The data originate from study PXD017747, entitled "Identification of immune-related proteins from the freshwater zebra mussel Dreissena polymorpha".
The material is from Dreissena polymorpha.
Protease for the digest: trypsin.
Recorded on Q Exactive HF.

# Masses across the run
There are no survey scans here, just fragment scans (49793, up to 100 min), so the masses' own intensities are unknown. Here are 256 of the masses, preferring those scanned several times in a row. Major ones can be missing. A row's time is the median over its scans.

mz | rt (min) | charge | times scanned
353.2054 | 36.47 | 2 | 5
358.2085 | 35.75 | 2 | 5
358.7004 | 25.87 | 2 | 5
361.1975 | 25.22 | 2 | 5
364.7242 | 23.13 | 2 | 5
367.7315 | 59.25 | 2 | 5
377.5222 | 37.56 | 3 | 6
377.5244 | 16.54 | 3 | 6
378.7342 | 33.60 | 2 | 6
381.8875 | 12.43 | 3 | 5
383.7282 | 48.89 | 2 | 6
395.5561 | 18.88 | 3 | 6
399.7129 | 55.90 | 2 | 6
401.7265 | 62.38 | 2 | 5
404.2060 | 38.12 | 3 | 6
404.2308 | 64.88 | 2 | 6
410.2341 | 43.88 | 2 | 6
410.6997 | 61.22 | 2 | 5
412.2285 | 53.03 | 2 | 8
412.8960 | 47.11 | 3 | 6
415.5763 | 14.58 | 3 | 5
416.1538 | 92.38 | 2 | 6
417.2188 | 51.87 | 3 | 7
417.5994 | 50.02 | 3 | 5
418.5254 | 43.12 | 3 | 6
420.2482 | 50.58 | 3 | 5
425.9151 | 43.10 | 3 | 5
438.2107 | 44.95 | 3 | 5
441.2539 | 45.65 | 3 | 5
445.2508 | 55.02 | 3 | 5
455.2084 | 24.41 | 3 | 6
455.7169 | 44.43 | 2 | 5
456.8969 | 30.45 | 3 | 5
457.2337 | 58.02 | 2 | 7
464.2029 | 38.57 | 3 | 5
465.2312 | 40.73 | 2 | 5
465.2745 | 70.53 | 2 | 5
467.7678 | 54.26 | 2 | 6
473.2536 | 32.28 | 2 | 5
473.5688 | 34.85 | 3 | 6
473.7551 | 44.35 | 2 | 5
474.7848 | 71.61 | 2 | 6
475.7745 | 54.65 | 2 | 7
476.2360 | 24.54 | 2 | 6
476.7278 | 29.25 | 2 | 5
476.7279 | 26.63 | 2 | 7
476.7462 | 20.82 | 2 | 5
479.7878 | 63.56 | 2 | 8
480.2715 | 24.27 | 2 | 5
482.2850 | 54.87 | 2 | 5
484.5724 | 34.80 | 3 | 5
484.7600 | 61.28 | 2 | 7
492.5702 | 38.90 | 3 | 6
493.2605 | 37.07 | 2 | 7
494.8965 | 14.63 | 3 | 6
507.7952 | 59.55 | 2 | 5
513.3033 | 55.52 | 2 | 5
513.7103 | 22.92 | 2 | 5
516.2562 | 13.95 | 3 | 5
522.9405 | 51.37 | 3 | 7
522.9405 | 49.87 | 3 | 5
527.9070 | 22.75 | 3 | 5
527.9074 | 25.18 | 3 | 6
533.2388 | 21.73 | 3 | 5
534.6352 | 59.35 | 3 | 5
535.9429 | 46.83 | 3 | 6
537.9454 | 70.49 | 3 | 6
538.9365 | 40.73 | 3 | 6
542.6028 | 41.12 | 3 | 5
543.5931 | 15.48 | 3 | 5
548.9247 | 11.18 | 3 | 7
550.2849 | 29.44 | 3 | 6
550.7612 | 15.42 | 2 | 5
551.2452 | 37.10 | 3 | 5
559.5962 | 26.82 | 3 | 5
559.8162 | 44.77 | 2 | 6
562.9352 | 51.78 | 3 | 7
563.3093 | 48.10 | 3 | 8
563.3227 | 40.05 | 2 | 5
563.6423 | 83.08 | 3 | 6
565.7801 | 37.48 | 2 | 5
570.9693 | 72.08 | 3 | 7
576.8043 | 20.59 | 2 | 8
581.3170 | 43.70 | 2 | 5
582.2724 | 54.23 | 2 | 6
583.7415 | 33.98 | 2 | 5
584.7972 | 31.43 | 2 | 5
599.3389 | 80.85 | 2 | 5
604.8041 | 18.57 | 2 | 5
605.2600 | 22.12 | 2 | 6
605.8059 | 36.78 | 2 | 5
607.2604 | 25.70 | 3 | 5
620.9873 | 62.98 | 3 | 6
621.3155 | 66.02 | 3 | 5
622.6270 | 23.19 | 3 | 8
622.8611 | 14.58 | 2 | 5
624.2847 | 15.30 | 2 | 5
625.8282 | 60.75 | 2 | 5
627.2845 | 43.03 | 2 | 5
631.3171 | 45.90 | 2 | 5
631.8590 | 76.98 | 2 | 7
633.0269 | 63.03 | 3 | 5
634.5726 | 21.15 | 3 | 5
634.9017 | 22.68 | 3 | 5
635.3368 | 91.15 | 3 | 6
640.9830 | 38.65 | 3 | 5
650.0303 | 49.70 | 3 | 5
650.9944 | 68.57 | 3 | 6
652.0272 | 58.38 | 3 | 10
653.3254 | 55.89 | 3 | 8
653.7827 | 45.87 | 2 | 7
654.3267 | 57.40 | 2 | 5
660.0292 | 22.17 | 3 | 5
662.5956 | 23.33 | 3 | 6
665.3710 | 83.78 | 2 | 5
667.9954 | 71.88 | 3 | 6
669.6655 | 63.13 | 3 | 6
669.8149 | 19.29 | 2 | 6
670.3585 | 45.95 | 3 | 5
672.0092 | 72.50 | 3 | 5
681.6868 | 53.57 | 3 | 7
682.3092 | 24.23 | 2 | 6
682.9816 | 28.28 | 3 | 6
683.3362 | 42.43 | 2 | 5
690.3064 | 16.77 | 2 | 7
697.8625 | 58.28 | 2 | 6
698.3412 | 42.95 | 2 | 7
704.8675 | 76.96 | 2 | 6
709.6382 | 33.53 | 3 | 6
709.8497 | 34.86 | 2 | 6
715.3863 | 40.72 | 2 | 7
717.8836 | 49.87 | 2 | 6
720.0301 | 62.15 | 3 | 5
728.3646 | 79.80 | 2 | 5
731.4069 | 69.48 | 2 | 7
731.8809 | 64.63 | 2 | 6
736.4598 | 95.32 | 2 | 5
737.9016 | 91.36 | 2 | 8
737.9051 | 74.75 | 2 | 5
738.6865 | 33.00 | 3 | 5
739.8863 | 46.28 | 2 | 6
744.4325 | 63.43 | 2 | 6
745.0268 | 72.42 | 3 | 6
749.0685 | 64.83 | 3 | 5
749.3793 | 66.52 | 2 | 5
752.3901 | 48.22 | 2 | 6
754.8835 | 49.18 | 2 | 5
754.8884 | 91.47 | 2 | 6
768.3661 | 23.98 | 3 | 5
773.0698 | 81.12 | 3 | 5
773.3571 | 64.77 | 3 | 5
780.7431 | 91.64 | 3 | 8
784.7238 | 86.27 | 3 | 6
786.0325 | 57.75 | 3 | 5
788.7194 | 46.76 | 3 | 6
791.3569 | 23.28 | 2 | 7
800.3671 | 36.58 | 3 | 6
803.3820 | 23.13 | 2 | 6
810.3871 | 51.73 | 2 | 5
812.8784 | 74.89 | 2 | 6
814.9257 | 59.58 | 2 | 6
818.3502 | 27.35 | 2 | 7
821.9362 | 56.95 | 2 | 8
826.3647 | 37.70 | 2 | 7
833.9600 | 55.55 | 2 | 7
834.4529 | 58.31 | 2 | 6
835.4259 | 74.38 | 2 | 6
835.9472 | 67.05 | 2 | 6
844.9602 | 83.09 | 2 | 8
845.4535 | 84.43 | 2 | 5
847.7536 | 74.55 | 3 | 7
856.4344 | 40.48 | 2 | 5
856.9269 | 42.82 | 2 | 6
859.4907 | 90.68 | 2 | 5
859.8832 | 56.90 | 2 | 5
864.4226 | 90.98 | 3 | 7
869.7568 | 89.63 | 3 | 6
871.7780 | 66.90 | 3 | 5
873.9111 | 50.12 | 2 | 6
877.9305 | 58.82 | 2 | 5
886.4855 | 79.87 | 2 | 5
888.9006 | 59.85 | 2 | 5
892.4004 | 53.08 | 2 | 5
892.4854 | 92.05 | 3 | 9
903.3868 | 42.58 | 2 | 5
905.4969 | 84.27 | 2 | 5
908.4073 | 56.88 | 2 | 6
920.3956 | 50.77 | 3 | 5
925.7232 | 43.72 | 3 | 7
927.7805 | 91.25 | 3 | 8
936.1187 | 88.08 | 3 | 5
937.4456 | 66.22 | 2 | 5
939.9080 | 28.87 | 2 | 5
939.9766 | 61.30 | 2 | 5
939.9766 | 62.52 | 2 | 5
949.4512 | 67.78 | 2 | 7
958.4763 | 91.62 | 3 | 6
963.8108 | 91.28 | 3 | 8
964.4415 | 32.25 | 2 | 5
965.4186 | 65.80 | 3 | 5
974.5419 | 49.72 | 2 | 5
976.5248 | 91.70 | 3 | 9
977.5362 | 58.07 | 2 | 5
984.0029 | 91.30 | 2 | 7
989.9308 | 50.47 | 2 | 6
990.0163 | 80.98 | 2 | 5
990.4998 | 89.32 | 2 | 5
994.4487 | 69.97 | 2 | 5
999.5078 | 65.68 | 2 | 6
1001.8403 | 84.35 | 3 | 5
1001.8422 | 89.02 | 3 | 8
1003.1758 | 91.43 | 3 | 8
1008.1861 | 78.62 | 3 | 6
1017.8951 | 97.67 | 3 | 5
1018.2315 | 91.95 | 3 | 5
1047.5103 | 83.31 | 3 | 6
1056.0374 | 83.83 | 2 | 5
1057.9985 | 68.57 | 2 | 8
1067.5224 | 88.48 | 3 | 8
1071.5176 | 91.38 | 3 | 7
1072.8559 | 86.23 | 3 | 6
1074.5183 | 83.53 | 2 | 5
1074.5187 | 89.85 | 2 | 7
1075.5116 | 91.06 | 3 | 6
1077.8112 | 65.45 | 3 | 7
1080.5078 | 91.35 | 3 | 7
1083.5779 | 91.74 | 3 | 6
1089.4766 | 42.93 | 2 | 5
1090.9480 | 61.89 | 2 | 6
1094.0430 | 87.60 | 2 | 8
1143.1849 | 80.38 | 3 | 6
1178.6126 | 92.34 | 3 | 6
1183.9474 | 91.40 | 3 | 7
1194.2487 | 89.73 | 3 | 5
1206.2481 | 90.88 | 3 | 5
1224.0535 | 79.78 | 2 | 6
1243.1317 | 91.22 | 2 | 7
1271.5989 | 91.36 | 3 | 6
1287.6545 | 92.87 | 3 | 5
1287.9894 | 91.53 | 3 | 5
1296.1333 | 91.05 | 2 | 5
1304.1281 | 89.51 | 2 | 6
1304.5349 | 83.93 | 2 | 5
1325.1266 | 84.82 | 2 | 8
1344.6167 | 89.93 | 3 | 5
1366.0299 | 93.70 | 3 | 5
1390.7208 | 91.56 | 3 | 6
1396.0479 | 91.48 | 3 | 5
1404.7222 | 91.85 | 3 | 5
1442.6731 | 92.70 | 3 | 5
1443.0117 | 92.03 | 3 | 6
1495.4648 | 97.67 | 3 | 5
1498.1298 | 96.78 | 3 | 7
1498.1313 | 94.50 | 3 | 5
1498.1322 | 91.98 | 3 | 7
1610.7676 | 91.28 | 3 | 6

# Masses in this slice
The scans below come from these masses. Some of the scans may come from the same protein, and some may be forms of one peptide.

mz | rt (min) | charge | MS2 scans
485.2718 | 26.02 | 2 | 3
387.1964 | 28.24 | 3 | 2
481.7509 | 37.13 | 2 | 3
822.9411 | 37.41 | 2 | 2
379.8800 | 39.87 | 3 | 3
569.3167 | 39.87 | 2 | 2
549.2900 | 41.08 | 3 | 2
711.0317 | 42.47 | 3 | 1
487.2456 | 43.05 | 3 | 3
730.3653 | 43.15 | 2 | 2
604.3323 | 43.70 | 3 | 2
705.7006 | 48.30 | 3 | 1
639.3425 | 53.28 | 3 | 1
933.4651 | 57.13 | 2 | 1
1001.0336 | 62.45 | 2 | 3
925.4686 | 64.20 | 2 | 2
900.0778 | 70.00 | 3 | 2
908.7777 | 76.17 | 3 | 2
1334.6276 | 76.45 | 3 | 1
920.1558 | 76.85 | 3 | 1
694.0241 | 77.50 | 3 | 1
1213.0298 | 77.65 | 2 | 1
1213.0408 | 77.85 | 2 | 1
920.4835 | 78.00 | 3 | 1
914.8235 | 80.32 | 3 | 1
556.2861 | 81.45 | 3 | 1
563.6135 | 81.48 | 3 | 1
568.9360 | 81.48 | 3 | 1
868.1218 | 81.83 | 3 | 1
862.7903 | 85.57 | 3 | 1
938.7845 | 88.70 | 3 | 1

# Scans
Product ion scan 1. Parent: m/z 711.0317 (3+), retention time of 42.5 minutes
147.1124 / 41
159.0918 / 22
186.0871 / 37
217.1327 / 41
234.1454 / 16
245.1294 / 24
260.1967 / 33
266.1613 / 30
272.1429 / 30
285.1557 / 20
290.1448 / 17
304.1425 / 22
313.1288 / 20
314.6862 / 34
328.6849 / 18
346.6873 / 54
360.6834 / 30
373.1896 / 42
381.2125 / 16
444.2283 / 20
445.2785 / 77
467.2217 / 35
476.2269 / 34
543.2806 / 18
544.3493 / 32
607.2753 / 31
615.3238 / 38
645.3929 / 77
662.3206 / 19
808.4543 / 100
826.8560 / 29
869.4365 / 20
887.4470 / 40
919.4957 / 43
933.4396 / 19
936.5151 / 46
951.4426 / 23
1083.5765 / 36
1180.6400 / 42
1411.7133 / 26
What it could be:
1. HKGM(+15.99)HISGSPFQYTVGQLK, confident, 99%
Matched peaks:
147.1124  y1
260.1967  y2
445.2785  y4
544.3493  y5
645.3929  y6
808.4543  y7
936.5151  y8
1083.5765  y9
1180.6400  y10
1411.7133  y13
266.1613  b2
607.2753  b5
304.1425  b5++
360.6834  b6++
951.4426  b9
476.2269  b9++
662.3206  b12++
314.6862  y6-NH3++
919.4957  y8-NH3
543.2806  b5-CH4SO
887.4470  b9-CH4SO
933.4396  b9-H2O
467.2217  b9-H2O++
186.0871  int(GQ)
217.1327  int(PF-CO)
245.1294  int(PF)
285.1557  int(VGQ)
373.1896  int(PFQ)

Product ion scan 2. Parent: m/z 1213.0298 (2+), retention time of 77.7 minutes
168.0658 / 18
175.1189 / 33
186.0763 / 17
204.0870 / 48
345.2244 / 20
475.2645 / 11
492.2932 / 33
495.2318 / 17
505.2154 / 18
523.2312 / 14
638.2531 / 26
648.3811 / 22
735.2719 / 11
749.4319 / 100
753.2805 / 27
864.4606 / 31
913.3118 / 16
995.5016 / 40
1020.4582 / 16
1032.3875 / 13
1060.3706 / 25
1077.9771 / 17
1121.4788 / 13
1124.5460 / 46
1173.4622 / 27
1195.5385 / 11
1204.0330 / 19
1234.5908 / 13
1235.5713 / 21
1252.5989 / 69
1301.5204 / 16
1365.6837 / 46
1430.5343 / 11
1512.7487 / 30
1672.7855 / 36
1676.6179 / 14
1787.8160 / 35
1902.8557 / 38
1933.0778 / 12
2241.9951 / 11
What it could be:
1. SPSGGHDDC(+57.02)FIQEMDTGVFGIR, confident, 99%
Matched peaks:
175.1189  y1
345.2244  y3
492.2932  y4
648.3811  y6
749.4319  y7
864.4606  y8
995.5016  y9
1124.5460  y10
1252.5989  y11
1365.6837  y12
1512.7487  y13
1672.7855  y14
1787.8160  y15
1902.8557  y16
1020.4582  y17++
523.2312  b6
638.2531  b7
753.2805  b8
913.3118  b9
1060.3706  b10
1173.4622  b11
1301.5204  b12
1676.6179  b15
475.2645  y4-NH3
1234.5908  y11-H2O
1235.5713  y11-NH3
505.2154  b6-H2O
735.2719  b8-H2O
495.2318  a6
1032.3875  a10
1204.0330  parent-H2O++

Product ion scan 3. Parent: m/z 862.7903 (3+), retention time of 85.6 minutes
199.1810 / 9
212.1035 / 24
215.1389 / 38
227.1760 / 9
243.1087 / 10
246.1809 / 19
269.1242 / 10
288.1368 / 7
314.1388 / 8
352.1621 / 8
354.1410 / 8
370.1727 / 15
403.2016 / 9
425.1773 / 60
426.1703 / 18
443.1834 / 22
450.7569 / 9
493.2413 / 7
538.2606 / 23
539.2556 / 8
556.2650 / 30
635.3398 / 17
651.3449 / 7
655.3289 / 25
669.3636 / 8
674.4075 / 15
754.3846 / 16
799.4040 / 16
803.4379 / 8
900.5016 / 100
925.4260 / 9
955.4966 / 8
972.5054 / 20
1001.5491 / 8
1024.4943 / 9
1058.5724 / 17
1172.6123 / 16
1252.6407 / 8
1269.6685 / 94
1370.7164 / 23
What it could be:
1. EAGNAILFVGMITPNGTPESELVVK, confident, 99%
Matched peaks:
246.1809  y2
674.4075  y6
900.5016  y8
450.7569  y8++
1001.5491  y9
1058.5724  y10
1172.6123  y11
1269.6685  y12
635.3398  y12++
1370.7164  y13
443.1834  b5
972.5054  b10
1252.6407  y12-NH3
354.1410  b4-H2O
425.1773  b5-H2O
538.2606  b6-H2O
651.3449  b7-H2O
799.4040  b8-NH3
955.4966  b10-NH3
199.1810  int(IL-CO)
212.1035  int(PN)
215.1389  int(IT)
227.1760  int(IL)
243.1087  int(AGN)
269.1242  int(PNG)
288.1368  int(VGM)
370.1727  int(TPNG)
403.2016  int(GMIT)
655.3289  int(PESELV)

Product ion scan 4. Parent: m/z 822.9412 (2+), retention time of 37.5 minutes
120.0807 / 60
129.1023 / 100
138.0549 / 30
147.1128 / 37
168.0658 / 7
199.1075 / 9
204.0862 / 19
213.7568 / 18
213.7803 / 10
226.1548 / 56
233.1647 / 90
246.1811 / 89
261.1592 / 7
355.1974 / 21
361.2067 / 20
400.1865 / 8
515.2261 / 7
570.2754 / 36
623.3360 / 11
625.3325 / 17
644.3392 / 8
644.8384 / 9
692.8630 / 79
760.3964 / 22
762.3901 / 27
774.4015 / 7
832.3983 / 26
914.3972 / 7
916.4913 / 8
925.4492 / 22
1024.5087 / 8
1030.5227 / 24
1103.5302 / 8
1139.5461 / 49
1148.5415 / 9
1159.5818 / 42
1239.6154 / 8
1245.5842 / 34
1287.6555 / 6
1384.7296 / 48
What it could be:
1. FIPKENGVHYVDVK, confident, 99%
Matched peaks:
147.1128  y1
246.1811  y2
361.2067  y3
623.3360  y5
760.3964  y6
916.4913  y8
1030.5227  y9
1159.5818  y10
1287.6555  y11
644.3392  y11++
1384.7296  y12
692.8630  y12++
261.1592  b2
129.1023  y1-H2O
233.1647  a2
226.1548  int(PK)
355.1974  int(PKE)
515.2261  int(HYVD)
625.3325  int(PKENGV)
120.0807  imm(F)
644.8384  y11++ isotope

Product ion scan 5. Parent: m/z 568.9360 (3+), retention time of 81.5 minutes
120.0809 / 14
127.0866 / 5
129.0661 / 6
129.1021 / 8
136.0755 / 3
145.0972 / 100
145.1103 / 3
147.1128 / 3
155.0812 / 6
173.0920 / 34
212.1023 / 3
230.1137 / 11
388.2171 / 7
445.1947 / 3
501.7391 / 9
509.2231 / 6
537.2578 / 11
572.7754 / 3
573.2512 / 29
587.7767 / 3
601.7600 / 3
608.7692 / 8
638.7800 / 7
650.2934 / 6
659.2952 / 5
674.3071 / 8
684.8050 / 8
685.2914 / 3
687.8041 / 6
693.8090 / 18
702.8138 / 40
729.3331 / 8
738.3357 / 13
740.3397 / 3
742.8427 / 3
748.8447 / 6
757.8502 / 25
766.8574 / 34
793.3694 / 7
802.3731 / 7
What it could be:
1. TAGAGSGFLAAFIDGPSK, carrying a calcium ion in place of two protons (+37.947 Da) at an undetermined site, possible, 40%
Matched peaks:
147.1128  y1
388.2171  y4
674.3071  y13++
702.8138  y14++
738.3357  y15++
766.8574  y16++
802.3731  y17++
173.0920  b2
230.1137  b3
129.1021  y1-H2O
693.8090  y14-H2O++
729.3331  y15-H2O++
757.8502  y16-H2O++
793.3694  y17-H2O++
155.0812  b2-H2O
212.1023  b3-H2O
145.0972  a2
129.0661  int(AG)
120.0809  imm(F)

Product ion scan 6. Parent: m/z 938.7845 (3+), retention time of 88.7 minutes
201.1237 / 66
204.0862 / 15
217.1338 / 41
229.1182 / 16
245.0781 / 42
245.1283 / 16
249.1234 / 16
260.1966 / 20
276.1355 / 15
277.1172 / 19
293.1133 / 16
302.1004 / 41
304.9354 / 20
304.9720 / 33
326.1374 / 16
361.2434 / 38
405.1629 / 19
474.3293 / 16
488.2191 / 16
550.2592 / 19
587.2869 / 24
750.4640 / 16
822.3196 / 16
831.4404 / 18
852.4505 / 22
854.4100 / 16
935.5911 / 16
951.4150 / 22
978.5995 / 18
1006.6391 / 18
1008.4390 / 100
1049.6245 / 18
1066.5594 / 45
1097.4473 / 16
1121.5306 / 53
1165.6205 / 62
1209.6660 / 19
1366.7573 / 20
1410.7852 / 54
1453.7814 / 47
What it could be:
1. EVDEGYEFQYTPFC(+57.02)AGK(+43.01)YLITLK, probable, 85%
Matched peaks:
260.1966  y2
361.2434  y3
474.3293  y4
750.4640  y6
978.5995  y8
1049.6245  y9
1209.6660  y10
1453.7814  y12
229.1182  b2
822.3196  b7
1097.4473  b9
326.1374  b3-H2O
201.1237  a2
302.1004  int(DEG)

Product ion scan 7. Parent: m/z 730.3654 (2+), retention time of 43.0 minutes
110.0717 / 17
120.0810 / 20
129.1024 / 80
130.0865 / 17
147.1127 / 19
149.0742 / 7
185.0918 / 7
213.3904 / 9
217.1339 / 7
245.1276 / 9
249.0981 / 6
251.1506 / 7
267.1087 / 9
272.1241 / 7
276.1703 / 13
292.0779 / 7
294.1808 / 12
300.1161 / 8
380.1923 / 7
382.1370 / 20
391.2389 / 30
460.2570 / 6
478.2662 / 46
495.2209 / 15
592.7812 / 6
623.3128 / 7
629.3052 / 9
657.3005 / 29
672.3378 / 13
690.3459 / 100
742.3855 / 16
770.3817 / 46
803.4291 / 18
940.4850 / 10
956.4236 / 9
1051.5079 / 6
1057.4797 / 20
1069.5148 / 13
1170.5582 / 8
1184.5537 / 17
What it could be:
1. FKDEHIPDSPFK, confident, 99%
Matched peaks:
147.1127  y1
294.1808  y2
478.2662  y4
690.3459  y6
803.4291  y7
940.4850  y8
1184.5537  y10
592.7812  y10++
276.1703  b2
657.3005  b5
770.3817  b6
129.1024  y1-H2O
130.0865  y1-NH3
460.2570  y4-H2O
672.3378  y6-H2O
629.3052  a5
742.3855  a6
185.0918  int(SP)
217.1339  int(PF-CO)
245.1276  int(PF)
249.0981  int(EH-H2O)
251.1506  int(HI)
267.1087  int(EH)
300.1161  int(PDS)
380.1923  int(EHI)
382.1370  int(DEH)
495.2209  int(DEHI)
110.0717  imm(H)
120.0810  imm(F)

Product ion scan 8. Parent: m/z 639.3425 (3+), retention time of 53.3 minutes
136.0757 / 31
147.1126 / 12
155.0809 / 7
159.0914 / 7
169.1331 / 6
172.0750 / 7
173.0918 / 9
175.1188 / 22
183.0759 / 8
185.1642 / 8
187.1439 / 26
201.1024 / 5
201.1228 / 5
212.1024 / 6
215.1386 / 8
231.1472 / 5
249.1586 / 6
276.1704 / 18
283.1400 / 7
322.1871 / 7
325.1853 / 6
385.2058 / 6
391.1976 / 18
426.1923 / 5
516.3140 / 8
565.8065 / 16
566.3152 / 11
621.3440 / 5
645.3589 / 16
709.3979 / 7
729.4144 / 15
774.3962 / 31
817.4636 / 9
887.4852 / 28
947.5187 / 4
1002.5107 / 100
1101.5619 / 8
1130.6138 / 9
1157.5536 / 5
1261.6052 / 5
What it could be:
1. EAGAGTLSVAIEGPGKAM(+15.99)IK, possible, 60%
Matched peaks:
147.1126  y1
817.4636  y8
1130.6138  y11
565.8065  y11++
183.0759  b2-H2O
173.0918  a2

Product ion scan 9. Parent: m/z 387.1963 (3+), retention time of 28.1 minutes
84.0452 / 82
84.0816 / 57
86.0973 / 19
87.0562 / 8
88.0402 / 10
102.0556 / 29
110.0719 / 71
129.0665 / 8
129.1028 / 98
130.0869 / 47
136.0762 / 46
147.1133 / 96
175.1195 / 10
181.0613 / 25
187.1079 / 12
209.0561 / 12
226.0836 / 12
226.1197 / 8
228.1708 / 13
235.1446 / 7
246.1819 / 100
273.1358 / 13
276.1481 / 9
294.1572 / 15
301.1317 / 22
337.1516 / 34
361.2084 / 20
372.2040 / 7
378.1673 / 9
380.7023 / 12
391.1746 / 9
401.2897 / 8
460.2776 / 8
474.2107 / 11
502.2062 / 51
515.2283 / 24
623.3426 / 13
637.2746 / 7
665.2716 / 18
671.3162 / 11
Compared with scan 4, this peptide measures about 485.30 Da lighter. Recurring here: scan 4's y1, y2, y3 and y5.
What it could be:
1. ENGVHYVDVK, confident, 99%
Matched peaks:
147.1133  y1
246.1819  y2
361.2084  y3
460.2776  y4
623.3426  y5
380.7023  y6++
129.1028  y1-H2O
130.0869  y1-NH3
228.1708  y2-H2O
226.0836  b2-H2O
102.0556  a1
273.1358  int(HY-CO)
294.1572  int(GVH)
301.1317  int(HY)
378.1673  int(YVD)
515.2283  int(HYVD)
84.0452  imm(E-H2O)
84.0816  imm(K-NH3)
87.0562  imm(N)
88.0402  imm(D)
110.0719  imm(H)
136.0762  imm(Y)

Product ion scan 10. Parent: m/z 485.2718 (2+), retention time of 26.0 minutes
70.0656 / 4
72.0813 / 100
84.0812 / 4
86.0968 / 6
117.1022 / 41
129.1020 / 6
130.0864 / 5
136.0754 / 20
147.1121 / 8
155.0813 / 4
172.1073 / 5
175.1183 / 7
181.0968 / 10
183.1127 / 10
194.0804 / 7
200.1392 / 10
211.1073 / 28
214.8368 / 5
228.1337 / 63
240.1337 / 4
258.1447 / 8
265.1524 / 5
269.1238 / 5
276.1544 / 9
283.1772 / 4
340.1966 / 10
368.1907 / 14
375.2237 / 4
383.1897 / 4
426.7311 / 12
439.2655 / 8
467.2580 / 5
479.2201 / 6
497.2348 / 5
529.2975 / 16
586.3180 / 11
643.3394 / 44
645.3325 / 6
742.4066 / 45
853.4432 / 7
What it could be:
1. VQVGGPGVEK, confident, 99%
Matched peaks:
147.1121  y1
276.1544  y2
375.2237  y3
529.2975  y5
265.1524  y5++
586.3180  y6
643.3394  y7
742.4066  y8
228.1337  b2
129.1020  y1-H2O
130.0864  y1-NH3
258.1447  y2-H2O
853.4432  y9-NH3
426.7311  y9-H2O++
211.1073  b2-NH3
200.1392  a2
155.0813  int(GP)
269.1238  int(GGPG)
383.1897  int(PGVE)
70.0656  imm(P)
72.0813  imm(V)
84.0812  imm(K-NH3)

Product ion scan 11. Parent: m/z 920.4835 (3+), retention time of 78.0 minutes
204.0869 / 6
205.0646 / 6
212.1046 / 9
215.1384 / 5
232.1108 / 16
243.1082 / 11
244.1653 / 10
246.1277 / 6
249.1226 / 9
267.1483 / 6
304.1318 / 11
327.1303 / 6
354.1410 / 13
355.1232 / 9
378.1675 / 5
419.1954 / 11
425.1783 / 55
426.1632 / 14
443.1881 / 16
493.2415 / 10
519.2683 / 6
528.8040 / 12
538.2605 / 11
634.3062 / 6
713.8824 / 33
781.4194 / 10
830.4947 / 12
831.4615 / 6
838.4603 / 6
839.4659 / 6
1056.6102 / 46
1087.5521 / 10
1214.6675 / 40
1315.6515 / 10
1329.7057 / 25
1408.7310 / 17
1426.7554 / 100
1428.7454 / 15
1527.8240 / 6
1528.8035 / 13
What it could be:
1. EAGNAILFVGM(+15.99)ITPN(+0.98)GTPESELVVKR, probable, 90%
Matched peaks:
830.4947  y7
1056.6102  y9
528.8040  y9++
1214.6675  y11
1329.7057  y12
1426.7554  y13
713.8824  y13++
1527.8240  y14
443.1881  b5
1408.7310  y13-H2O
354.1410  b4-H2O
355.1232  b4-NH3
425.1783  b5-H2O
426.1632  b5-NH3
538.2605  b6-H2O
1315.6515  b13-H2O
205.0646  int(GM(+15.99))
215.1384  int(IT)
243.1082  int(AGN)
304.1318  int(VGM(+15.99))
419.1954  int(GM(+15.99)IT)

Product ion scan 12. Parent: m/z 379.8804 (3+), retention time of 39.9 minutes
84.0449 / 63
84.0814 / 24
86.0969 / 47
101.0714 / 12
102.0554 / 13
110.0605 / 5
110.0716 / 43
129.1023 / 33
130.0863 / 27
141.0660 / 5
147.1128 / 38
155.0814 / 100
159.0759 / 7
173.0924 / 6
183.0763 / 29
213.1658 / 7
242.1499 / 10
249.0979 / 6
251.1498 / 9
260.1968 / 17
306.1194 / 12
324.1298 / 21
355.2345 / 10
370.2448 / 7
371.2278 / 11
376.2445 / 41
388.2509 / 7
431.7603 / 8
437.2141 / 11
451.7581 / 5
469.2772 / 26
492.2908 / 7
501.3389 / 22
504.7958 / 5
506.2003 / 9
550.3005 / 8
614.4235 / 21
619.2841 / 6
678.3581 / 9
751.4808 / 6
What it could be:
1. EAGEHLLQIK, confident, 99%
Matched peaks:
147.1128  y1
260.1968  y2
388.2509  y3
501.3389  y4
614.4235  y5
751.4808  y6
376.2445  y6++
469.2772  y8++
504.7958  y9++
129.1023  y1-H2O
130.0863  y1-NH3
370.2448  y3-H2O
371.2278  y3-NH3
431.7603  y7-H2O++
183.0763  b2-H2O
506.2003  b5-H2O
619.2841  b6-H2O
102.0554  a1
173.0924  a2
242.1499  int(LQ)
251.1498  int(HL)
306.1194  int(GEH-H2O)
324.1298  int(GEH)
355.2345  int(LLQ)
437.2141  int(GEHL)
492.2908  int(HLLQ)
84.0449  imm(E-H2O)
84.0814  imm(K-NH3)
86.0969  imm(L/I)
101.0714  imm(Q)
110.0716  imm(H)

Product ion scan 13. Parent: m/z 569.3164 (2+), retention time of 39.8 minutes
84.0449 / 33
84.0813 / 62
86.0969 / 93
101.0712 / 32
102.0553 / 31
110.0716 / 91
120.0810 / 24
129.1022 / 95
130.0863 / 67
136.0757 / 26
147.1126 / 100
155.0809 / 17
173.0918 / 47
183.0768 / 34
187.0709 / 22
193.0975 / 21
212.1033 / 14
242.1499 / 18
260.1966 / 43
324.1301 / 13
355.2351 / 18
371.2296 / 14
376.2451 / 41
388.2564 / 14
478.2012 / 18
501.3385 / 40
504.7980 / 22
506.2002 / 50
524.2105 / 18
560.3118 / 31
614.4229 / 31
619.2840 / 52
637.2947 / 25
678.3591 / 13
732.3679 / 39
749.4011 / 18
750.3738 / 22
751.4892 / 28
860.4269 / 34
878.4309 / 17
The same neutral mass as scan 12, at another charge and at about the same time. The peaks in common include that scan's y1, y2, y3, y4, y5, y6, y6++ and y9++.
What it could be:
1. EAGEHLLQIK, confident, 99%
Matched peaks:
147.1126  y1
260.1966  y2
388.2564  y3
501.3385  y4
614.4229  y5
751.4892  y6
376.2451  y6++
504.7980  y9++
524.2105  b5
637.2947  b6
750.3738  b7
878.4309  b8
129.1022  y1-H2O
130.0863  y1-NH3
371.2296  y3-NH3
183.0768  b2-H2O
506.2002  b5-H2O
619.2840  b6-H2O
732.3679  b7-H2O
860.4269  b8-H2O
102.0553  a1
173.0918  a2
560.3118  parent-H2O++
187.0709  int(GE)
242.1499  int(LQ)
324.1301  int(GEH)
355.2351  int(LLQ)
84.0449  imm(E-H2O)
84.0813  imm(K-NH3)
86.0969  imm(L/I)
101.0712  imm(Q)
110.0716  imm(H)

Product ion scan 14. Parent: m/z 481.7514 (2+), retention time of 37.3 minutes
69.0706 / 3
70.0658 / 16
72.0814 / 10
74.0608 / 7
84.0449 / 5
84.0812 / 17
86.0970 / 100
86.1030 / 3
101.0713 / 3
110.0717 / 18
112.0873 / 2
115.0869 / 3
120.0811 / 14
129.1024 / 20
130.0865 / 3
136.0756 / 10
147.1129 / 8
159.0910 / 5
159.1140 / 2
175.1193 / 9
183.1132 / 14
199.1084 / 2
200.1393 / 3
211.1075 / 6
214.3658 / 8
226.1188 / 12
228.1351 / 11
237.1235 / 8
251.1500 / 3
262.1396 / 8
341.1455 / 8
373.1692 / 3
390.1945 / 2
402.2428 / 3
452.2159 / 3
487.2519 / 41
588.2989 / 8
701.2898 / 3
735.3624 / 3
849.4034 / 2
What it could be:
1. INFTPQDK, confident, 99%
Matched peaks:
147.1129  y1
262.1396  y2
390.1945  y3
487.2519  y4
588.2989  y5
735.3624  y6
849.4034  y7
228.1351  b2
129.1024  y1-H2O
130.0865  y1-NH3
373.1692  y3-NH3
211.1075  b2-NH3
200.1393  a2
199.1084  int(TP)
226.1188  int(PQ)
341.1455  int(PQD)
70.0658  imm(P)
74.0608  imm(T)
84.0449  imm(Q-NH3)
84.0812  imm(K-NH3)
86.0970  imm(L/I)
101.0713  imm(Q)
120.0811  imm(F)

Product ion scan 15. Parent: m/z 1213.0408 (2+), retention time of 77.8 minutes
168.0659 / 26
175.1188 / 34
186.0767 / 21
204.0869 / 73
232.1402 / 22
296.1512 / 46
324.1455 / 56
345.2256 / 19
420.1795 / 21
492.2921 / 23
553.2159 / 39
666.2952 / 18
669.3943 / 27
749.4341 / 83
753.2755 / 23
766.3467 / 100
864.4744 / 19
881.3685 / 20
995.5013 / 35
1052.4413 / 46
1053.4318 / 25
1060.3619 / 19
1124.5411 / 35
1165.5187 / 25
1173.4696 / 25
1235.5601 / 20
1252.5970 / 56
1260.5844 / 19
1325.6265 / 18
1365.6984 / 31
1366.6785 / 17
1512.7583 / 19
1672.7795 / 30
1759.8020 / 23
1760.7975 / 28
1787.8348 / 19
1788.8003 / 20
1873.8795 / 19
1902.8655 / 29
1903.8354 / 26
The same precursor as scan 2 and at about the same time. Recurring here: scan 2's y9, y10, y11, y12, y13, y14, y15 and y16.
What it could be:
1. SPSGGHDDC(+57.02)FIQEMDTGVFGIR, probable, 90%
Matched peaks:
175.1188  y1
345.2256  y3
492.2921  y4
749.4341  y7
864.4744  y8
995.5013  y9
1124.5411  y10
1252.5970  y11
1365.6984  y12
1512.7583  y13
1672.7795  y14
1787.8348  y15
1902.8655  y16
753.2755  b8
1060.3619  b10
1173.4696  b11
1235.5601  y11-NH3

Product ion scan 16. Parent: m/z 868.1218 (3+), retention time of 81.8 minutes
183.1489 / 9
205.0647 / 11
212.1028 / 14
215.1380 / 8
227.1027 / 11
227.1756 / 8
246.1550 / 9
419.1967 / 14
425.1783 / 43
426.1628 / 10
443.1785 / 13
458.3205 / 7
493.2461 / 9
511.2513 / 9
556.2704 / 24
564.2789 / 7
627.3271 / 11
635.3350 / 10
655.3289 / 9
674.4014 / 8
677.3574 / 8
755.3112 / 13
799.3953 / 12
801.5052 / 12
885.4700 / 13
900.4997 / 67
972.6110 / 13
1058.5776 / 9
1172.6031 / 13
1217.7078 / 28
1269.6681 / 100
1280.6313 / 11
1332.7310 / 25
Compared with scan 3, this peptide measures about 15.99 Da heavier. Shared peaks include scan 3's y6, y8, y10, y11, y12 and y12++.
What it could be:
1. EAGNAILFVGM(+15.99)ITPNGTPESELVVK, probable, 90%
Matched peaks:
674.4014  y6
900.4997  y8
1058.5776  y10
1172.6031  y11
1269.6681  y12
635.3350  y12++
556.2704  b6
677.3574  y13-NH3++
885.4700  y17-NH3++
425.1783  b5-H2O
426.1628  b5-NH3
799.3953  b8-NH3
205.0647  int(GM(+15.99))
212.1028  int(PN)
215.1380  int(IT)
227.1027  int(PE)
227.1756  int(IL)
419.1967  int(GM(+15.99)IT)
443.1785  int(PESE)
655.3289  int(PESELV)

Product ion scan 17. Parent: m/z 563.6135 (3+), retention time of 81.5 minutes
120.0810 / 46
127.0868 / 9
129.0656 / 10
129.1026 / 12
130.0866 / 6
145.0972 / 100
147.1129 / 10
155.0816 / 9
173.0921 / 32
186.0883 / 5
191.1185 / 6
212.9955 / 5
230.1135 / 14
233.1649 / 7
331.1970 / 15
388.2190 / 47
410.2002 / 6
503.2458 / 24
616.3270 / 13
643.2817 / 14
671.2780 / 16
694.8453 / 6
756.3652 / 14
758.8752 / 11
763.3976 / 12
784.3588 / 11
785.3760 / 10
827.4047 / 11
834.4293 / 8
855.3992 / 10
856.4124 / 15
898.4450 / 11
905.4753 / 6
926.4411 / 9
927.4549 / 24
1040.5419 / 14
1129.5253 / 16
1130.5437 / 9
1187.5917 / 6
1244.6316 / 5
What it could be: unidentified

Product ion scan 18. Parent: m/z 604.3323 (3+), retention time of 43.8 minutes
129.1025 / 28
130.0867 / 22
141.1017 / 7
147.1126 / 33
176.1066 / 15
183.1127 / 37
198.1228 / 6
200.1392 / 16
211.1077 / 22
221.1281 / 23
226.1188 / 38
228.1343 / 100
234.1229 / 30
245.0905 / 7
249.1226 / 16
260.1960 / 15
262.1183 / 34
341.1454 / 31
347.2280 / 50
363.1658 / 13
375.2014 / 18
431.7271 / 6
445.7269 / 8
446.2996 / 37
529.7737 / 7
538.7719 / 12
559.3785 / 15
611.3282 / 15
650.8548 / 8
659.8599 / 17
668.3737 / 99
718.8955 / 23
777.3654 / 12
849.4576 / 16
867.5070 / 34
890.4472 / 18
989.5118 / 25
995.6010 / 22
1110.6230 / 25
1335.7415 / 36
Compared with scan 14, this peptide measures about 848.49 Da heavier. The peaks in common include scan 14's b2 and y1. Moved by the same mass: that scan's y2 to 1110.6230 (y10 here), y4 to 1335.7415 (y12 here).
What it could be:
1. INFTPQDKGNHIVSIK, confident, 99%
Matched peaks:
147.1126  y1
260.1960  y2
347.2280  y3
446.2996  y4
559.3785  y5
867.5070  y8
995.6010  y9
1110.6230  y10
1335.7415  y12
668.3737  y12++
718.8955  y13++
849.4576  y15++
228.1343  b2
375.2014  b3
129.1025  y1-H2O
130.0867  y1-NH3
611.3282  y11-NH3++
659.8599  y12-NH3++
211.1077  b2-NH3
200.1392  a2
198.1228  int(PQ-CO)
221.1281  int(FT-CO)
226.1188  int(PQ)
234.1229  int(NF-CO)
249.1226  int(FT)
262.1183  int(NF)
341.1454  int(PQD)
363.1658  int(NFT)

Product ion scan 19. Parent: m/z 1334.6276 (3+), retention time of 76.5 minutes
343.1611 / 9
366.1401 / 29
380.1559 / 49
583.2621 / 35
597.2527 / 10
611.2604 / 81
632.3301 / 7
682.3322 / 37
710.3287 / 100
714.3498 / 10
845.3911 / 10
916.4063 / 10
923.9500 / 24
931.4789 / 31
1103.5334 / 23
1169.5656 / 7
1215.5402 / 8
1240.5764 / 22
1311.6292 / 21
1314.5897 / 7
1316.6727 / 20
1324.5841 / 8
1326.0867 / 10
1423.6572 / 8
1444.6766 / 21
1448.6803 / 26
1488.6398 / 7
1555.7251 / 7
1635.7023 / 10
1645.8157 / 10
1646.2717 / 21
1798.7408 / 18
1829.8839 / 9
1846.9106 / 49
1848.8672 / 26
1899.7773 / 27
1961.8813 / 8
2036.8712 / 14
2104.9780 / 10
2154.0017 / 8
What it could be:
1. LNDMHVPDSPFAVMVGSVAADPAMVHAHGDGLETGNVNK selected as M+2, probable, 90%
Matched peaks:
632.3301  y6
931.4789  y9
1103.5334  y11
1240.5764  y12
1311.6292  y13
1448.6803  y14
1846.9106  y18
923.9500  y18++
1961.8813  y19
343.1611  b3
611.2604  b5
710.3287  b6
1324.5841  b12
1423.6572  b13
2154.0017  b21
1829.8839  y18-NH3
583.2621  a5
682.3322  a6

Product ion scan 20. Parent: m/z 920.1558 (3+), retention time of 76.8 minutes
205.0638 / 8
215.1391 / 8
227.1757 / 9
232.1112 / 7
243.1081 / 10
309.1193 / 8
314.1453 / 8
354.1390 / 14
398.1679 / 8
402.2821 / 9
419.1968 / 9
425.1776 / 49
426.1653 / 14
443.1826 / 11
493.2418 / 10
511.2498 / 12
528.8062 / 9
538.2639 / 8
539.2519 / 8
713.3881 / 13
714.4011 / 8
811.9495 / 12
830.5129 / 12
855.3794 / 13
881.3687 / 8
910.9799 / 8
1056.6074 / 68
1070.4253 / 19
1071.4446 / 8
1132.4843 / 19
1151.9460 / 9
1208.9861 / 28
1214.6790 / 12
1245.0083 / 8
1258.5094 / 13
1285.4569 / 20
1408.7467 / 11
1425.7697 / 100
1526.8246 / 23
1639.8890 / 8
Compared with scan 11, this peptide measures about 0.98 Da lighter. The peaks in common include scan 11's b5, y7, y9, y9++ and y11. Shifted by that mass, divided by the ion's charge: scan 11's y13 to 1425.7697, y13++ to 713.3881, y14 to 1526.8246.
What it could be:
1. EAGNAILFVGM(+15.99)ITPNGTPESELVVKR, probable, 90%
Matched peaks:
402.2821  y3
830.5129  y7
1056.6074  y9
528.8062  y9++
1214.6790  y11
1425.7697  y13
713.3881  y13++
1526.8246  y14
1639.8890  y15
443.1826  b5
1408.7467  y13-NH3
811.9495  y15-NH3++
354.1390  b4-H2O
425.1776  b5-H2O
426.1653  b5-NH3
538.2639  b6-H2O
539.2519  b6-NH3
205.0638  int(GM(+15.99))
215.1391  int(IT)
227.1757  int(IL)
243.1081  int(AGN)
314.1453  int(AGNA)
419.1968  int(GM(+15.99)IT)

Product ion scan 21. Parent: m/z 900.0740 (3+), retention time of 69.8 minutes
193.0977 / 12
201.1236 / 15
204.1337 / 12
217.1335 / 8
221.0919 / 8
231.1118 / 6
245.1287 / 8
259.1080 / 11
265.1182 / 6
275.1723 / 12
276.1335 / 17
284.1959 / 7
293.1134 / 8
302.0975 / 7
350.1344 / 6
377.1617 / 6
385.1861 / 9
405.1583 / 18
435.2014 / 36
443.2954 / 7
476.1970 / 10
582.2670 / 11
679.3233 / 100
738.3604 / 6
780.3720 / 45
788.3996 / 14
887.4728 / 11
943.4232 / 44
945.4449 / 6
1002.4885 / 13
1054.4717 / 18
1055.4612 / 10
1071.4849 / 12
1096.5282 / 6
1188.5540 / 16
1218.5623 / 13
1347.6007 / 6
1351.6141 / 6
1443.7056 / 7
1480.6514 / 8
What it could be:
1. VALSC(+57.02)KEVDEGYEFQYTPFC(+57.02)AGK, confident, 99%
Matched peaks:
204.1337  y2
275.1723  y3
435.2014  y4
582.2670  y5
679.3233  y6
780.3720  y7
943.4232  y8
1071.4849  y9
1218.5623  y10
1347.6007  y11
284.1959  b3
788.3996  b7
887.4728  b8
1002.4885  b9
1188.5540  b11
1351.6141  b12
1480.6514  b13
1054.4717  y9-NH3
193.0977  int(GY-CO)
201.1236  int(LS)
217.1335  int(PF-CO)
221.0919  int(GY)
245.1287  int(PF)
265.1182  int(YT)
276.1335  int(FQ)
293.1134  int(YE)
302.0975  int(DEG)
350.1344  int(EGY)
405.1583  int(PFC(+57.02))
476.1970  int(PFC(+57.02)A)

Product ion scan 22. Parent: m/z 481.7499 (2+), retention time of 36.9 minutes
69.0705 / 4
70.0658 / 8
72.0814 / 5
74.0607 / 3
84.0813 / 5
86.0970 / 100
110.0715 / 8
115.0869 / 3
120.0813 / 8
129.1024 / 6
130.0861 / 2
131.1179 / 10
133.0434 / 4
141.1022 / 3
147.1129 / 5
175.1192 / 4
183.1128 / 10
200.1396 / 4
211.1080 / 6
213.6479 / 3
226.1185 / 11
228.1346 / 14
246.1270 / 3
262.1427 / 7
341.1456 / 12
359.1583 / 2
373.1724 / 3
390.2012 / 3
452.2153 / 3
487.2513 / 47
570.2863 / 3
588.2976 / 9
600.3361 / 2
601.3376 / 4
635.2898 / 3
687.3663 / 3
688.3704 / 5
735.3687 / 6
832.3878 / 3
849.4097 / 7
Same precursor as scan 14 and at about the same time. The peaks in common include scan 14's b2, y1, y2, y3, y4, y5, y6 and y7.
What it could be:
1. INFTPQDK, confident, 99%
Matched peaks:
147.1129  y1
262.1427  y2
390.2012  y3
487.2513  y4
588.2976  y5
735.3687  y6
849.4097  y7
228.1346  b2
129.1024  y1-H2O
130.0861  y1-NH3
373.1724  y3-NH3
570.2863  y5-H2O
832.3878  y7-NH3
211.1080  b2-NH3
200.1396  a2
226.1185  int(PQ)
341.1456  int(PQD)
70.0658  imm(P)
74.0607  imm(T)
84.0813  imm(K-NH3)
86.0970  imm(L/I)
120.0813  imm(F)

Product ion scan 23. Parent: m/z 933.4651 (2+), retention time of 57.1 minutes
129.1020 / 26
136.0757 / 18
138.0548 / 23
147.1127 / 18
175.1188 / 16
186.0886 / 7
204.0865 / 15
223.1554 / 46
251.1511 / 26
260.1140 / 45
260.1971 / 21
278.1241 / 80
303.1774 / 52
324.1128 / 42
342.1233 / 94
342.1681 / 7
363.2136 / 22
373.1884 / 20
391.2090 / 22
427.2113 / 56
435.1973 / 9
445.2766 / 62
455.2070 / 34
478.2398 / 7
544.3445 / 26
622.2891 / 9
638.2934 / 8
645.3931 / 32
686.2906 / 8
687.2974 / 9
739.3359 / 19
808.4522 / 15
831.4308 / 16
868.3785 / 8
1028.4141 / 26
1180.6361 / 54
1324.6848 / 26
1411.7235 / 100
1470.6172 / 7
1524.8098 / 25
Relative to scan 1, this peptide measures about 265.16 Da lighter. Shared peaks include that scan's y1, y2, y4, y5, y6, y7, y10 and y13. Moved by the same mass: that scan's b5 to 342.1233 (b3 here), b9 to 686.2906 (b7 here).
What it could be:
1. GM(+15.99)HISGSPFQYTVGQLK, confident, 99%
Matched peaks:
147.1127  y1
260.1971  y2
445.2766  y4
544.3445  y5
645.3931  y6
808.4522  y7
1180.6361  y10
1324.6848  y12
1411.7235  y13
1524.8098  y14
831.4308  y15++
342.1233  b3
455.2070  b4
686.2906  b7
129.1020  y1-H2O
278.1241  b3-CH4SO
324.1128  b3-H2O
391.2090  b4-CH4SO
478.2398  b5-CH4SO
427.2113  a4
186.0886  int(GQ)
223.1554  int(HI-CO)
251.1511  int(HI)
373.1884  int(PFQ)
136.0757  imm(Y)

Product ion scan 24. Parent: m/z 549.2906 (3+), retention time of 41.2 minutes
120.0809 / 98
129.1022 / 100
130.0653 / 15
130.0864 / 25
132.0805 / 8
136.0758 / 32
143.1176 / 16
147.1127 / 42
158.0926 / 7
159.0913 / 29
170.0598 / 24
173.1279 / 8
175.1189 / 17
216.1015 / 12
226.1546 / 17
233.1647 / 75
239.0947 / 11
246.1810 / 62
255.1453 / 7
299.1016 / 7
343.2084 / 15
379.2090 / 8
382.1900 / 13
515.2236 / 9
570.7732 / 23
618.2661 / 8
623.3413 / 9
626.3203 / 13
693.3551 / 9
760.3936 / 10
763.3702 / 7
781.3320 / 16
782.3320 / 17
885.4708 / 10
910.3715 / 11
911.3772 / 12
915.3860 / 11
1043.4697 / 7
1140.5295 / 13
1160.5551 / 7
Against scan 4, the neutral mass is about 0.98 Da heavier. Shared peaks include scan 4's y1, y2, y5 and y6. Moved by the same mass, divided by the ion's charge: scan 4's y10 to 1160.5551, y12++ to 693.3551.
What it could be:
1. FIPKEN(+0.98)GVHYVDVK, likely, 80%
Matched peaks:
147.1127  y1
246.1810  y2
623.3413  y5
760.3936  y6
1160.5551  y10
693.3551  y12++
129.1022  y1-H2O
130.0864  y1-NH3
233.1647  a2
226.1546  int(PK)
515.2236  int(HYVD)
120.0809  imm(F)
136.0758  imm(Y)

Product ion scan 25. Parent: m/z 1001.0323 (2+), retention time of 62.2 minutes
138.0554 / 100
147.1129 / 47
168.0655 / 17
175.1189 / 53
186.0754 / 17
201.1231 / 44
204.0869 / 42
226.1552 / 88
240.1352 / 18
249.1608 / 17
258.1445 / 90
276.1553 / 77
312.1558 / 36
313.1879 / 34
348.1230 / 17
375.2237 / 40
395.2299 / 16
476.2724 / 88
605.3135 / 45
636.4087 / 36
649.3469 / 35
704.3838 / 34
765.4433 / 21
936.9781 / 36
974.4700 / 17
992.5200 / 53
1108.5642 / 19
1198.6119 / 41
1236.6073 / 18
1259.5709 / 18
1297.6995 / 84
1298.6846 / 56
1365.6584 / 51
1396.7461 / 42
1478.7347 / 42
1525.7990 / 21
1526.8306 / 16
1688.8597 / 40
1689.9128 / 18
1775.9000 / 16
What it could be:
1. KPSPILEQSSMVVETVEK, confident, 99%
Matched peaks:
147.1129  y1
276.1553  y2
375.2237  y3
476.2724  y4
605.3135  y5
704.3838  y6
1108.5642  y10
1236.6073  y11
1365.6584  y12
1478.7347  y13
1688.8597  y15
1775.9000  y16
936.9781  y17++
226.1552  b2
313.1879  b3
636.4087  b6
765.4433  b7
1198.6119  b11
1297.6995  b12
649.3469  b12++
1396.7461  b13
1525.7990  b14
258.1445  y2-H2O
992.5200  parent-NH3++
201.1231  int(TV)
395.2299  int(PSPI)

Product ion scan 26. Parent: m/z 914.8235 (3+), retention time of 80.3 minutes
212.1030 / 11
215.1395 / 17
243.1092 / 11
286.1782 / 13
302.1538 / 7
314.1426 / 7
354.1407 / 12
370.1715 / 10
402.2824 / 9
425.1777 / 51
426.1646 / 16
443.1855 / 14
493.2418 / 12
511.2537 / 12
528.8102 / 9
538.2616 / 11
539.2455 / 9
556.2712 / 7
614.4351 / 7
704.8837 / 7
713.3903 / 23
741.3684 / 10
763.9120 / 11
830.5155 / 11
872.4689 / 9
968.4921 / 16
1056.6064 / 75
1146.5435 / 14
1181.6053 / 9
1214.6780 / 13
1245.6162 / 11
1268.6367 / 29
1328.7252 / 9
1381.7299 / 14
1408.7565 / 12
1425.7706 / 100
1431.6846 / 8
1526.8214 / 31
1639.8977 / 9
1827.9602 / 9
Compared with scan 20, this peptide measures about 16.00 Da lighter. Shared peaks include that scan's y7, y9, y9++, y11, y13, y13++, y14 and y15.
What it could be:
1. EAGNAILFVGMITPNGTPESELVVKR, probable, 90%
Matched peaks:
402.2824  y3
614.4351  y5
830.5155  y7
1056.6064  y9
528.8102  y9++
1214.6780  y11
1328.7252  y12
1425.7706  y13
713.3903  y13++
1526.8214  y14
763.9120  y14++
1639.8977  y15
1827.9602  y17
443.1855  b5
556.2712  b6
1408.7565  y13-NH3
704.8837  y13-NH3++
354.1407  b4-H2O
425.1777  b5-H2O
426.1646  b5-NH3
538.2616  b6-H2O
539.2455  b6-NH3
212.1030  int(PN)
215.1395  int(IT)
243.1092  int(AGN)
302.1538  int(GMI)
370.1715  int(TPNG)

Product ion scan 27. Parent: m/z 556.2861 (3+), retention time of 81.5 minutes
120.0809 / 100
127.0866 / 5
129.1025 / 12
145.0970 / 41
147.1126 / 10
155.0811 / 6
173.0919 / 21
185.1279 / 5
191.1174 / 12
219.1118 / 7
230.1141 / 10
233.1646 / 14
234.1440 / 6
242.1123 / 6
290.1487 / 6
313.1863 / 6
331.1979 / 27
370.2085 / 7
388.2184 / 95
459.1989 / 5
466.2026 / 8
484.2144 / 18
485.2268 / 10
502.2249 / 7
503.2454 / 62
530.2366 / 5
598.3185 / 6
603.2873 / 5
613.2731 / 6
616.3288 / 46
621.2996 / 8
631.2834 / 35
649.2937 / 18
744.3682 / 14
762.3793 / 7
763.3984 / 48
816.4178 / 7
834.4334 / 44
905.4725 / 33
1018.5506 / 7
What it could be:
1. TAGAGSGFLAAFIDGPSK, confident, 99%
Matched peaks:
147.1126  y1
234.1440  y2
331.1979  y3
388.2184  y4
503.2454  y5
616.3288  y6
763.3984  y7
834.4334  y8
905.4725  y9
1018.5506  y10
173.0919  b2
230.1141  b3
502.2249  b7
649.2937  b8
762.3793  b9
129.1025  y1-H2O
313.1863  y3-H2O
370.2085  y4-H2O
598.3185  y6-H2O
816.4178  y8-H2O
155.0811  b2-H2O
484.2144  b7-H2O
631.2834  b8-H2O
744.3682  b9-H2O
145.0970  a2
621.2996  a8
185.1279  int(LA)
191.1174  int(AF-CO)
219.1118  int(AF)
242.1123  int(GPS)
290.1487  int(AAF)
120.0809  imm(F)

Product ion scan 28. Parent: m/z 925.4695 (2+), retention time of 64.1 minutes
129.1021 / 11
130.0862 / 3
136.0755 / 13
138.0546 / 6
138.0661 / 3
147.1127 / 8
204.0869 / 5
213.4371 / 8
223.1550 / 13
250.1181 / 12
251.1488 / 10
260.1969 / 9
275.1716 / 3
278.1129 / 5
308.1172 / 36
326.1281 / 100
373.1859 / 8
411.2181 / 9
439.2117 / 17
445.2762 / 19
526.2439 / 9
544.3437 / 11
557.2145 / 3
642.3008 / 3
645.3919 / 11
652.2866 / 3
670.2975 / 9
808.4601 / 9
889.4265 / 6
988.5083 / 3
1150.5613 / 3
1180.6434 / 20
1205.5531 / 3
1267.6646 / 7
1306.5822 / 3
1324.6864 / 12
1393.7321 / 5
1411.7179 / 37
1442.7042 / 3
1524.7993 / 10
Against scan 23, the neutral mass is about 15.99 Da lighter. Recurring here: that scan's y4, y5, y6, y7, y10, y12, y13 and y14. Shifted by that mass: scan 23's b3 to 326.1281, b4 to 439.2117, b7 to 670.2975.
What it could be:
1. GMHISGSPFQYTVGQLK, confident, 99%
Matched peaks:
147.1127  y1
260.1969  y2
445.2762  y4
544.3437  y5
645.3919  y6
808.4601  y7
1180.6434  y10
1267.6646  y11
1324.6864  y12
1411.7179  y13
1524.7993  y14
326.1281  b3
439.2117  b4
526.2439  b5
670.2975  b7
1306.5822  b12
129.1021  y1-H2O
130.0862  y1-NH3
308.1172  b3-H2O
652.2866  b7-H2O
411.2181  a4
642.3008  a7
223.1550  int(HI-CO)
251.1488  int(HI)
373.1859  int(PFQ)
136.0755  imm(Y)

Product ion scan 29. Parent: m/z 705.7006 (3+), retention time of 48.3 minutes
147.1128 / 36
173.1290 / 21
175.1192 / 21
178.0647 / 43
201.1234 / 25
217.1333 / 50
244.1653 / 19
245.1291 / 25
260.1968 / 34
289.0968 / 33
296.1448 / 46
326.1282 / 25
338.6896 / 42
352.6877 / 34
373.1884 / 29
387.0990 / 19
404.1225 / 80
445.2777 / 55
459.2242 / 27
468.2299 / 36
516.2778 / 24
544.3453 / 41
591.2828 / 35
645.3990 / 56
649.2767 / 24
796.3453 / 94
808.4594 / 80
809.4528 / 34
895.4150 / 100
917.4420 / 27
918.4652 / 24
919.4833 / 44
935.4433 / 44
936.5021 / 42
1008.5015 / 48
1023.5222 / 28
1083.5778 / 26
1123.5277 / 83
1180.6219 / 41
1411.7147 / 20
Relative to scan 1, the neutral mass is about 15.99 Da lighter. Recurring here: scan 1's y4, y5, y6, y7, y8, y9, y10 and y13. Shifted by that mass, divided by the ion's charge: that scan's b5 to 591.2828, b5++ to 296.1448, b6++ to 352.6877, b9 to 935.4433, b9++ to 468.2299.
What it could be:
1. HKGMHISGSPFQYTVGQLK, confident, 99%
Matched peaks:
147.1128  y1
260.1968  y2
445.2777  y4
544.3453  y5
645.3990  y6
808.4594  y7
936.5021  y8
1083.5778  y9
1180.6219  y10
1411.7147  y13
591.2828  b5
296.1448  b5++
352.6877  b6++
935.4433  b9
468.2299  b9++
919.4833  y8-NH3
917.4420  b9-H2O
459.2242  b9-H2O++
173.1290  int(IS-CO)
201.1234  int(IS)
217.1333  int(PF-CO)
245.1291  int(PF)
326.1282  int(GMH)
373.1884  int(PFQ)

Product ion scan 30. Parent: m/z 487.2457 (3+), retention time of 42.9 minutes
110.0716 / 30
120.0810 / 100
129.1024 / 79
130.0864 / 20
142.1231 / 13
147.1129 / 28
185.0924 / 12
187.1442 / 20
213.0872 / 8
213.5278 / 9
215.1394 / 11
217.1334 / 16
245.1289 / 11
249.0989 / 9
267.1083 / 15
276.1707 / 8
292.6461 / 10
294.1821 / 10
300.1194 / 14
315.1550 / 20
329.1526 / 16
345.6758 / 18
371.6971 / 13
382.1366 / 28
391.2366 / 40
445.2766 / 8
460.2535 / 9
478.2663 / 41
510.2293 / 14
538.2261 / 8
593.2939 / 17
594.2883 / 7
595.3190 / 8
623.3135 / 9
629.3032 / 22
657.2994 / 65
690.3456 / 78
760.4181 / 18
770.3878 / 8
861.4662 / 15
The same neutral mass as scan 7, in a different charge state and at about the same time. Recurring here: that scan's b2, b5, b6, y1, y2, y4 and y6.
What it could be:
1. FKDEHIPDSPFK, confident, 99%
Matched peaks:
147.1129  y1
294.1821  y2
391.2366  y3
478.2663  y4
593.2939  y5
690.3456  y6
345.6758  y6++
276.1707  b2
657.2994  b5
329.1526  b5++
770.3878  b6
129.1024  y1-H2O
130.0864  y1-NH3
460.2535  y4-H2O
629.3032  a5
185.0924  int(SP)
213.0872  int(PD)
217.1334  int(PF-CO)
245.1289  int(PF)
249.0989  int(EH-H2O)
267.1083  int(EH)
300.1194  int(PDS)
382.1366  int(DEH)
510.2293  int(KDEH)
110.0716  imm(H)
120.0810  imm(F)

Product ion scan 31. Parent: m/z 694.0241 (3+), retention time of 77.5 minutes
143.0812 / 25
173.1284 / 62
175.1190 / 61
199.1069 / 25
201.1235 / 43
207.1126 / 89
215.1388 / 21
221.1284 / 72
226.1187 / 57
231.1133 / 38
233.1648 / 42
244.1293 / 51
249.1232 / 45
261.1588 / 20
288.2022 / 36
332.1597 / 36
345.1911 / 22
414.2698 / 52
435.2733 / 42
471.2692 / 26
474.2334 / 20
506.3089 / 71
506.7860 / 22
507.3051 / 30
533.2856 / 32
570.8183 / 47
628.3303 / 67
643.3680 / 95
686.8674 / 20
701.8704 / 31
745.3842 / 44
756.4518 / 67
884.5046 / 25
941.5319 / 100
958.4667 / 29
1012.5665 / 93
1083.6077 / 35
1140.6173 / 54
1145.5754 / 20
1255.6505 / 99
What it could be:
1. AATFTVSFN(+0.98)GAAGQLHAFIR, confident, 99%
Matched peaks:
175.1190  y1
288.2022  y2
435.2733  y3
506.3089  y4
643.3680  y5
756.4518  y6
884.5046  y7
941.5319  y8
471.2692  y8++
1012.5665  y9
506.7860  y9++
1083.6077  y10
1140.6173  y11
570.8183  y11++
1255.6505  y12
628.3303  y12++
701.8704  y13++
745.3842  y14++
143.0812  b2
244.1293  b3
226.1187  b3-H2O
474.2334  b5-H2O
173.1284  int(TV-CO)
201.1235  int(TV)
221.1284  int(TF-CO)
231.1133  int(TF-H2O)
233.1648  int(FI-CO)
249.1232  int(TF)
261.1588  int(FI)

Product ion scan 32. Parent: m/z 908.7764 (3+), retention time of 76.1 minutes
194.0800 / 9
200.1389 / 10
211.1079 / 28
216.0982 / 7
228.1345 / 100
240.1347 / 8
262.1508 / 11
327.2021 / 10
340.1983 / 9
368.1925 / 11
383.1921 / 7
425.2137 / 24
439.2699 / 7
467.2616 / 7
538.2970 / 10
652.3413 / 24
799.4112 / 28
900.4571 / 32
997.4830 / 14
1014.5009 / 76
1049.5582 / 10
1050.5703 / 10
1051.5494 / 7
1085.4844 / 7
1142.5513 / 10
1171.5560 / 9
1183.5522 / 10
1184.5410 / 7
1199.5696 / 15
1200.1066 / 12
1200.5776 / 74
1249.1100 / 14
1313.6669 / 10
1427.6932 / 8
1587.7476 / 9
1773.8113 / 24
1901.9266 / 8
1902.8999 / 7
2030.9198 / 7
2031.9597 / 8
Relative to scan 10, this peptide measures about 1754.78 Da heavier. Recurring here: that scan's b2. Moved by the same mass, divided by the ion's charge: scan 10's y2 to 2030.9198 (y16 here), y5++ to 1142.5513 (y19++ here).
What it could be:
1. VQVGGPGVEKGEC(+57.02)NLWNTFNIYSR, confident, 99%
Matched peaks:
262.1508  y2
425.2137  y3
652.3413  y5
799.4112  y6
900.4571  y7
1014.5009  y8
1200.5776  y9
1313.6669  y10
1427.6932  y11
1587.7476  y12
1773.8113  y14
2030.9198  y16
1142.5513  y19++
1199.5696  y21++
1249.1100  y22++
228.1345  b2
327.2021  b3
538.2970  b6
997.4830  y8-NH3
1183.5522  y9-NH3
211.1079  b2-NH3
467.2616  b10-H2O++
200.1389  a2
216.0982  int(NT)
383.1921  int(PGVE)

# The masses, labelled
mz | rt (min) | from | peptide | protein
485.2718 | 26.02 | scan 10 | VQVGGPGVEK | Filamin-A (A0A9D4RKE0)
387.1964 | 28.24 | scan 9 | ENGVHYVDVK | Filamin-A (A0A9D4RKE0)
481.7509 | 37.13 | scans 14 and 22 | INFTPQDK | Filamin-A (A0A9D4RKE0)
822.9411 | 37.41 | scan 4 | FIPKENGVHYVDVK | Filamin-A (A0A9D4RKE0)
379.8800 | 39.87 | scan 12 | EAGEHLLQIK | Filamin-A (A0A9D4RKE0)
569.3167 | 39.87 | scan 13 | EAGEHLLQIK | Filamin-A (A0A9D4RKE0)
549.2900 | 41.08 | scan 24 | FIPKEN(+0.98)GVHYVDVK (uncertain) | Filamin-A (A0A9D4RKE0), if the peptide is right
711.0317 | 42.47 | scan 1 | HKGM(+15.99)HISGSPFQYTVGQLK | Filamin-A (A0A9D4RKE0)
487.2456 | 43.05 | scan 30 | FKDEHIPDSPFK | Filamin-A (A0A9D4RKE0)
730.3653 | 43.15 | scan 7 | FKDEHIPDSPFK | Filamin-A (A0A9D4RKE0)
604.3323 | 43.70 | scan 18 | INFTPQDKGNHIVSIK | Filamin-A (A0A9D4RKE0)
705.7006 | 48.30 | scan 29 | HKGMHISGSPFQYTVGQLK | Filamin-A (A0A9D4RKE0)
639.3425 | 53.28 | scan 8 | EAGAGTLSVAIEGPGKAM(+15.99)IK (uncertain) | Filamin-A (A0A9D4RKE0), if the peptide is right
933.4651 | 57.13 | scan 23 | GM(+15.99)HISGSPFQYTVGQLK | Filamin-A (A0A9D4RKE0)
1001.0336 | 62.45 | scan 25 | KPSPILEQSSMVVETVEK | Filamin-A (A0A9D4RKE0)
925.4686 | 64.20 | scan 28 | GMHISGSPFQYTVGQLK | Filamin-A (A0A9D4RKE0)
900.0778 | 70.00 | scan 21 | VALSC(+57.02)KEVDEGYEFQYTPFC(+57.02)AGK | Filamin-A (A0A9D4RKE0)
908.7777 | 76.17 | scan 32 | VQVGGPGVEKGEC(+57.02)NLWNTFNIYSR | Filamin-A (A0A9D4RKE0)
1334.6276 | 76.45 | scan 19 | LNDMHVPDSPFAVMVGSVAADPAMVHAHGDGLETGNVNK selected as M+2 | Filamin-A (A0A9D4RKE0)
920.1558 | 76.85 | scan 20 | EAGNAILFVGM(+15.99)ITPNGTPESELVVKR | Filamin-A (A0A9D4RKE0)
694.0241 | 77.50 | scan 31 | AATFTVSFN(+0.98)GAAGQLHAFIR | Filamin-A (A0A9D4RKE0)
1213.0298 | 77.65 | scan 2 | SPSGGHDDC(+57.02)FIQEMDTGVFGIR | Filamin-A (A0A9D4RKE0)
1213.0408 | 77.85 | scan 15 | SPSGGHDDC(+57.02)FIQEMDTGVFGIR | Filamin-A (A0A9D4RKE0)
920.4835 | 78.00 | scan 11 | EAGNAILFVGM(+15.99)ITPN(+0.98)GTPESELVVKR | Filamin-A (A0A9D4RKE0)
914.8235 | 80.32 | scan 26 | EAGNAILFVGMITPNGTPESELVVKR | Filamin-A (A0A9D4RKE0)
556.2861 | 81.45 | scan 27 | TAGAGSGFLAAFIDGPSK | Filamin-A (A0A9D4RKE0)
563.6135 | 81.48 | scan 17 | unassigned | -
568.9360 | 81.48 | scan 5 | TAGAGSGFLAAFIDGPSK plus a calcium ion in place of two protons (+37.947 Da), site not determined (only a guess) | Filamin-A (A0A9D4RKE0), if the peptide is right
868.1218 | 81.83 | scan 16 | EAGNAILFVGM(+15.99)ITPNGTPESELVVK | Filamin-A (A0A9D4RKE0)
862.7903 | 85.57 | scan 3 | EAGNAILFVGMITPNGTPESELVVK | Filamin-A (A0A9D4RKE0)
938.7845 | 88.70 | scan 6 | EVDEGYEFQYTPFC(+57.02)AGK(+43.01)YLITLK | Filamin-A (A0A9D4RKE0)

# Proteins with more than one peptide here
- Scans 1, 2, 3, 4, 6, 7, 9, 10, 11, 12, 13, 14, 15, 16, 18, 19, 20, 21, 22, 23, 25, 26, 27, 28, 29, 30, 31 and 32: 19 peptides of Filamin-A (DPMN_032751, A0A9D4RKE0). These scans cover residues 409-443, 450-473, 520-531, 559-653, 661-707, 728-745, 786-811 and 825-834 of its 916 residues. Scans 5, 8 and 24 may belong here too.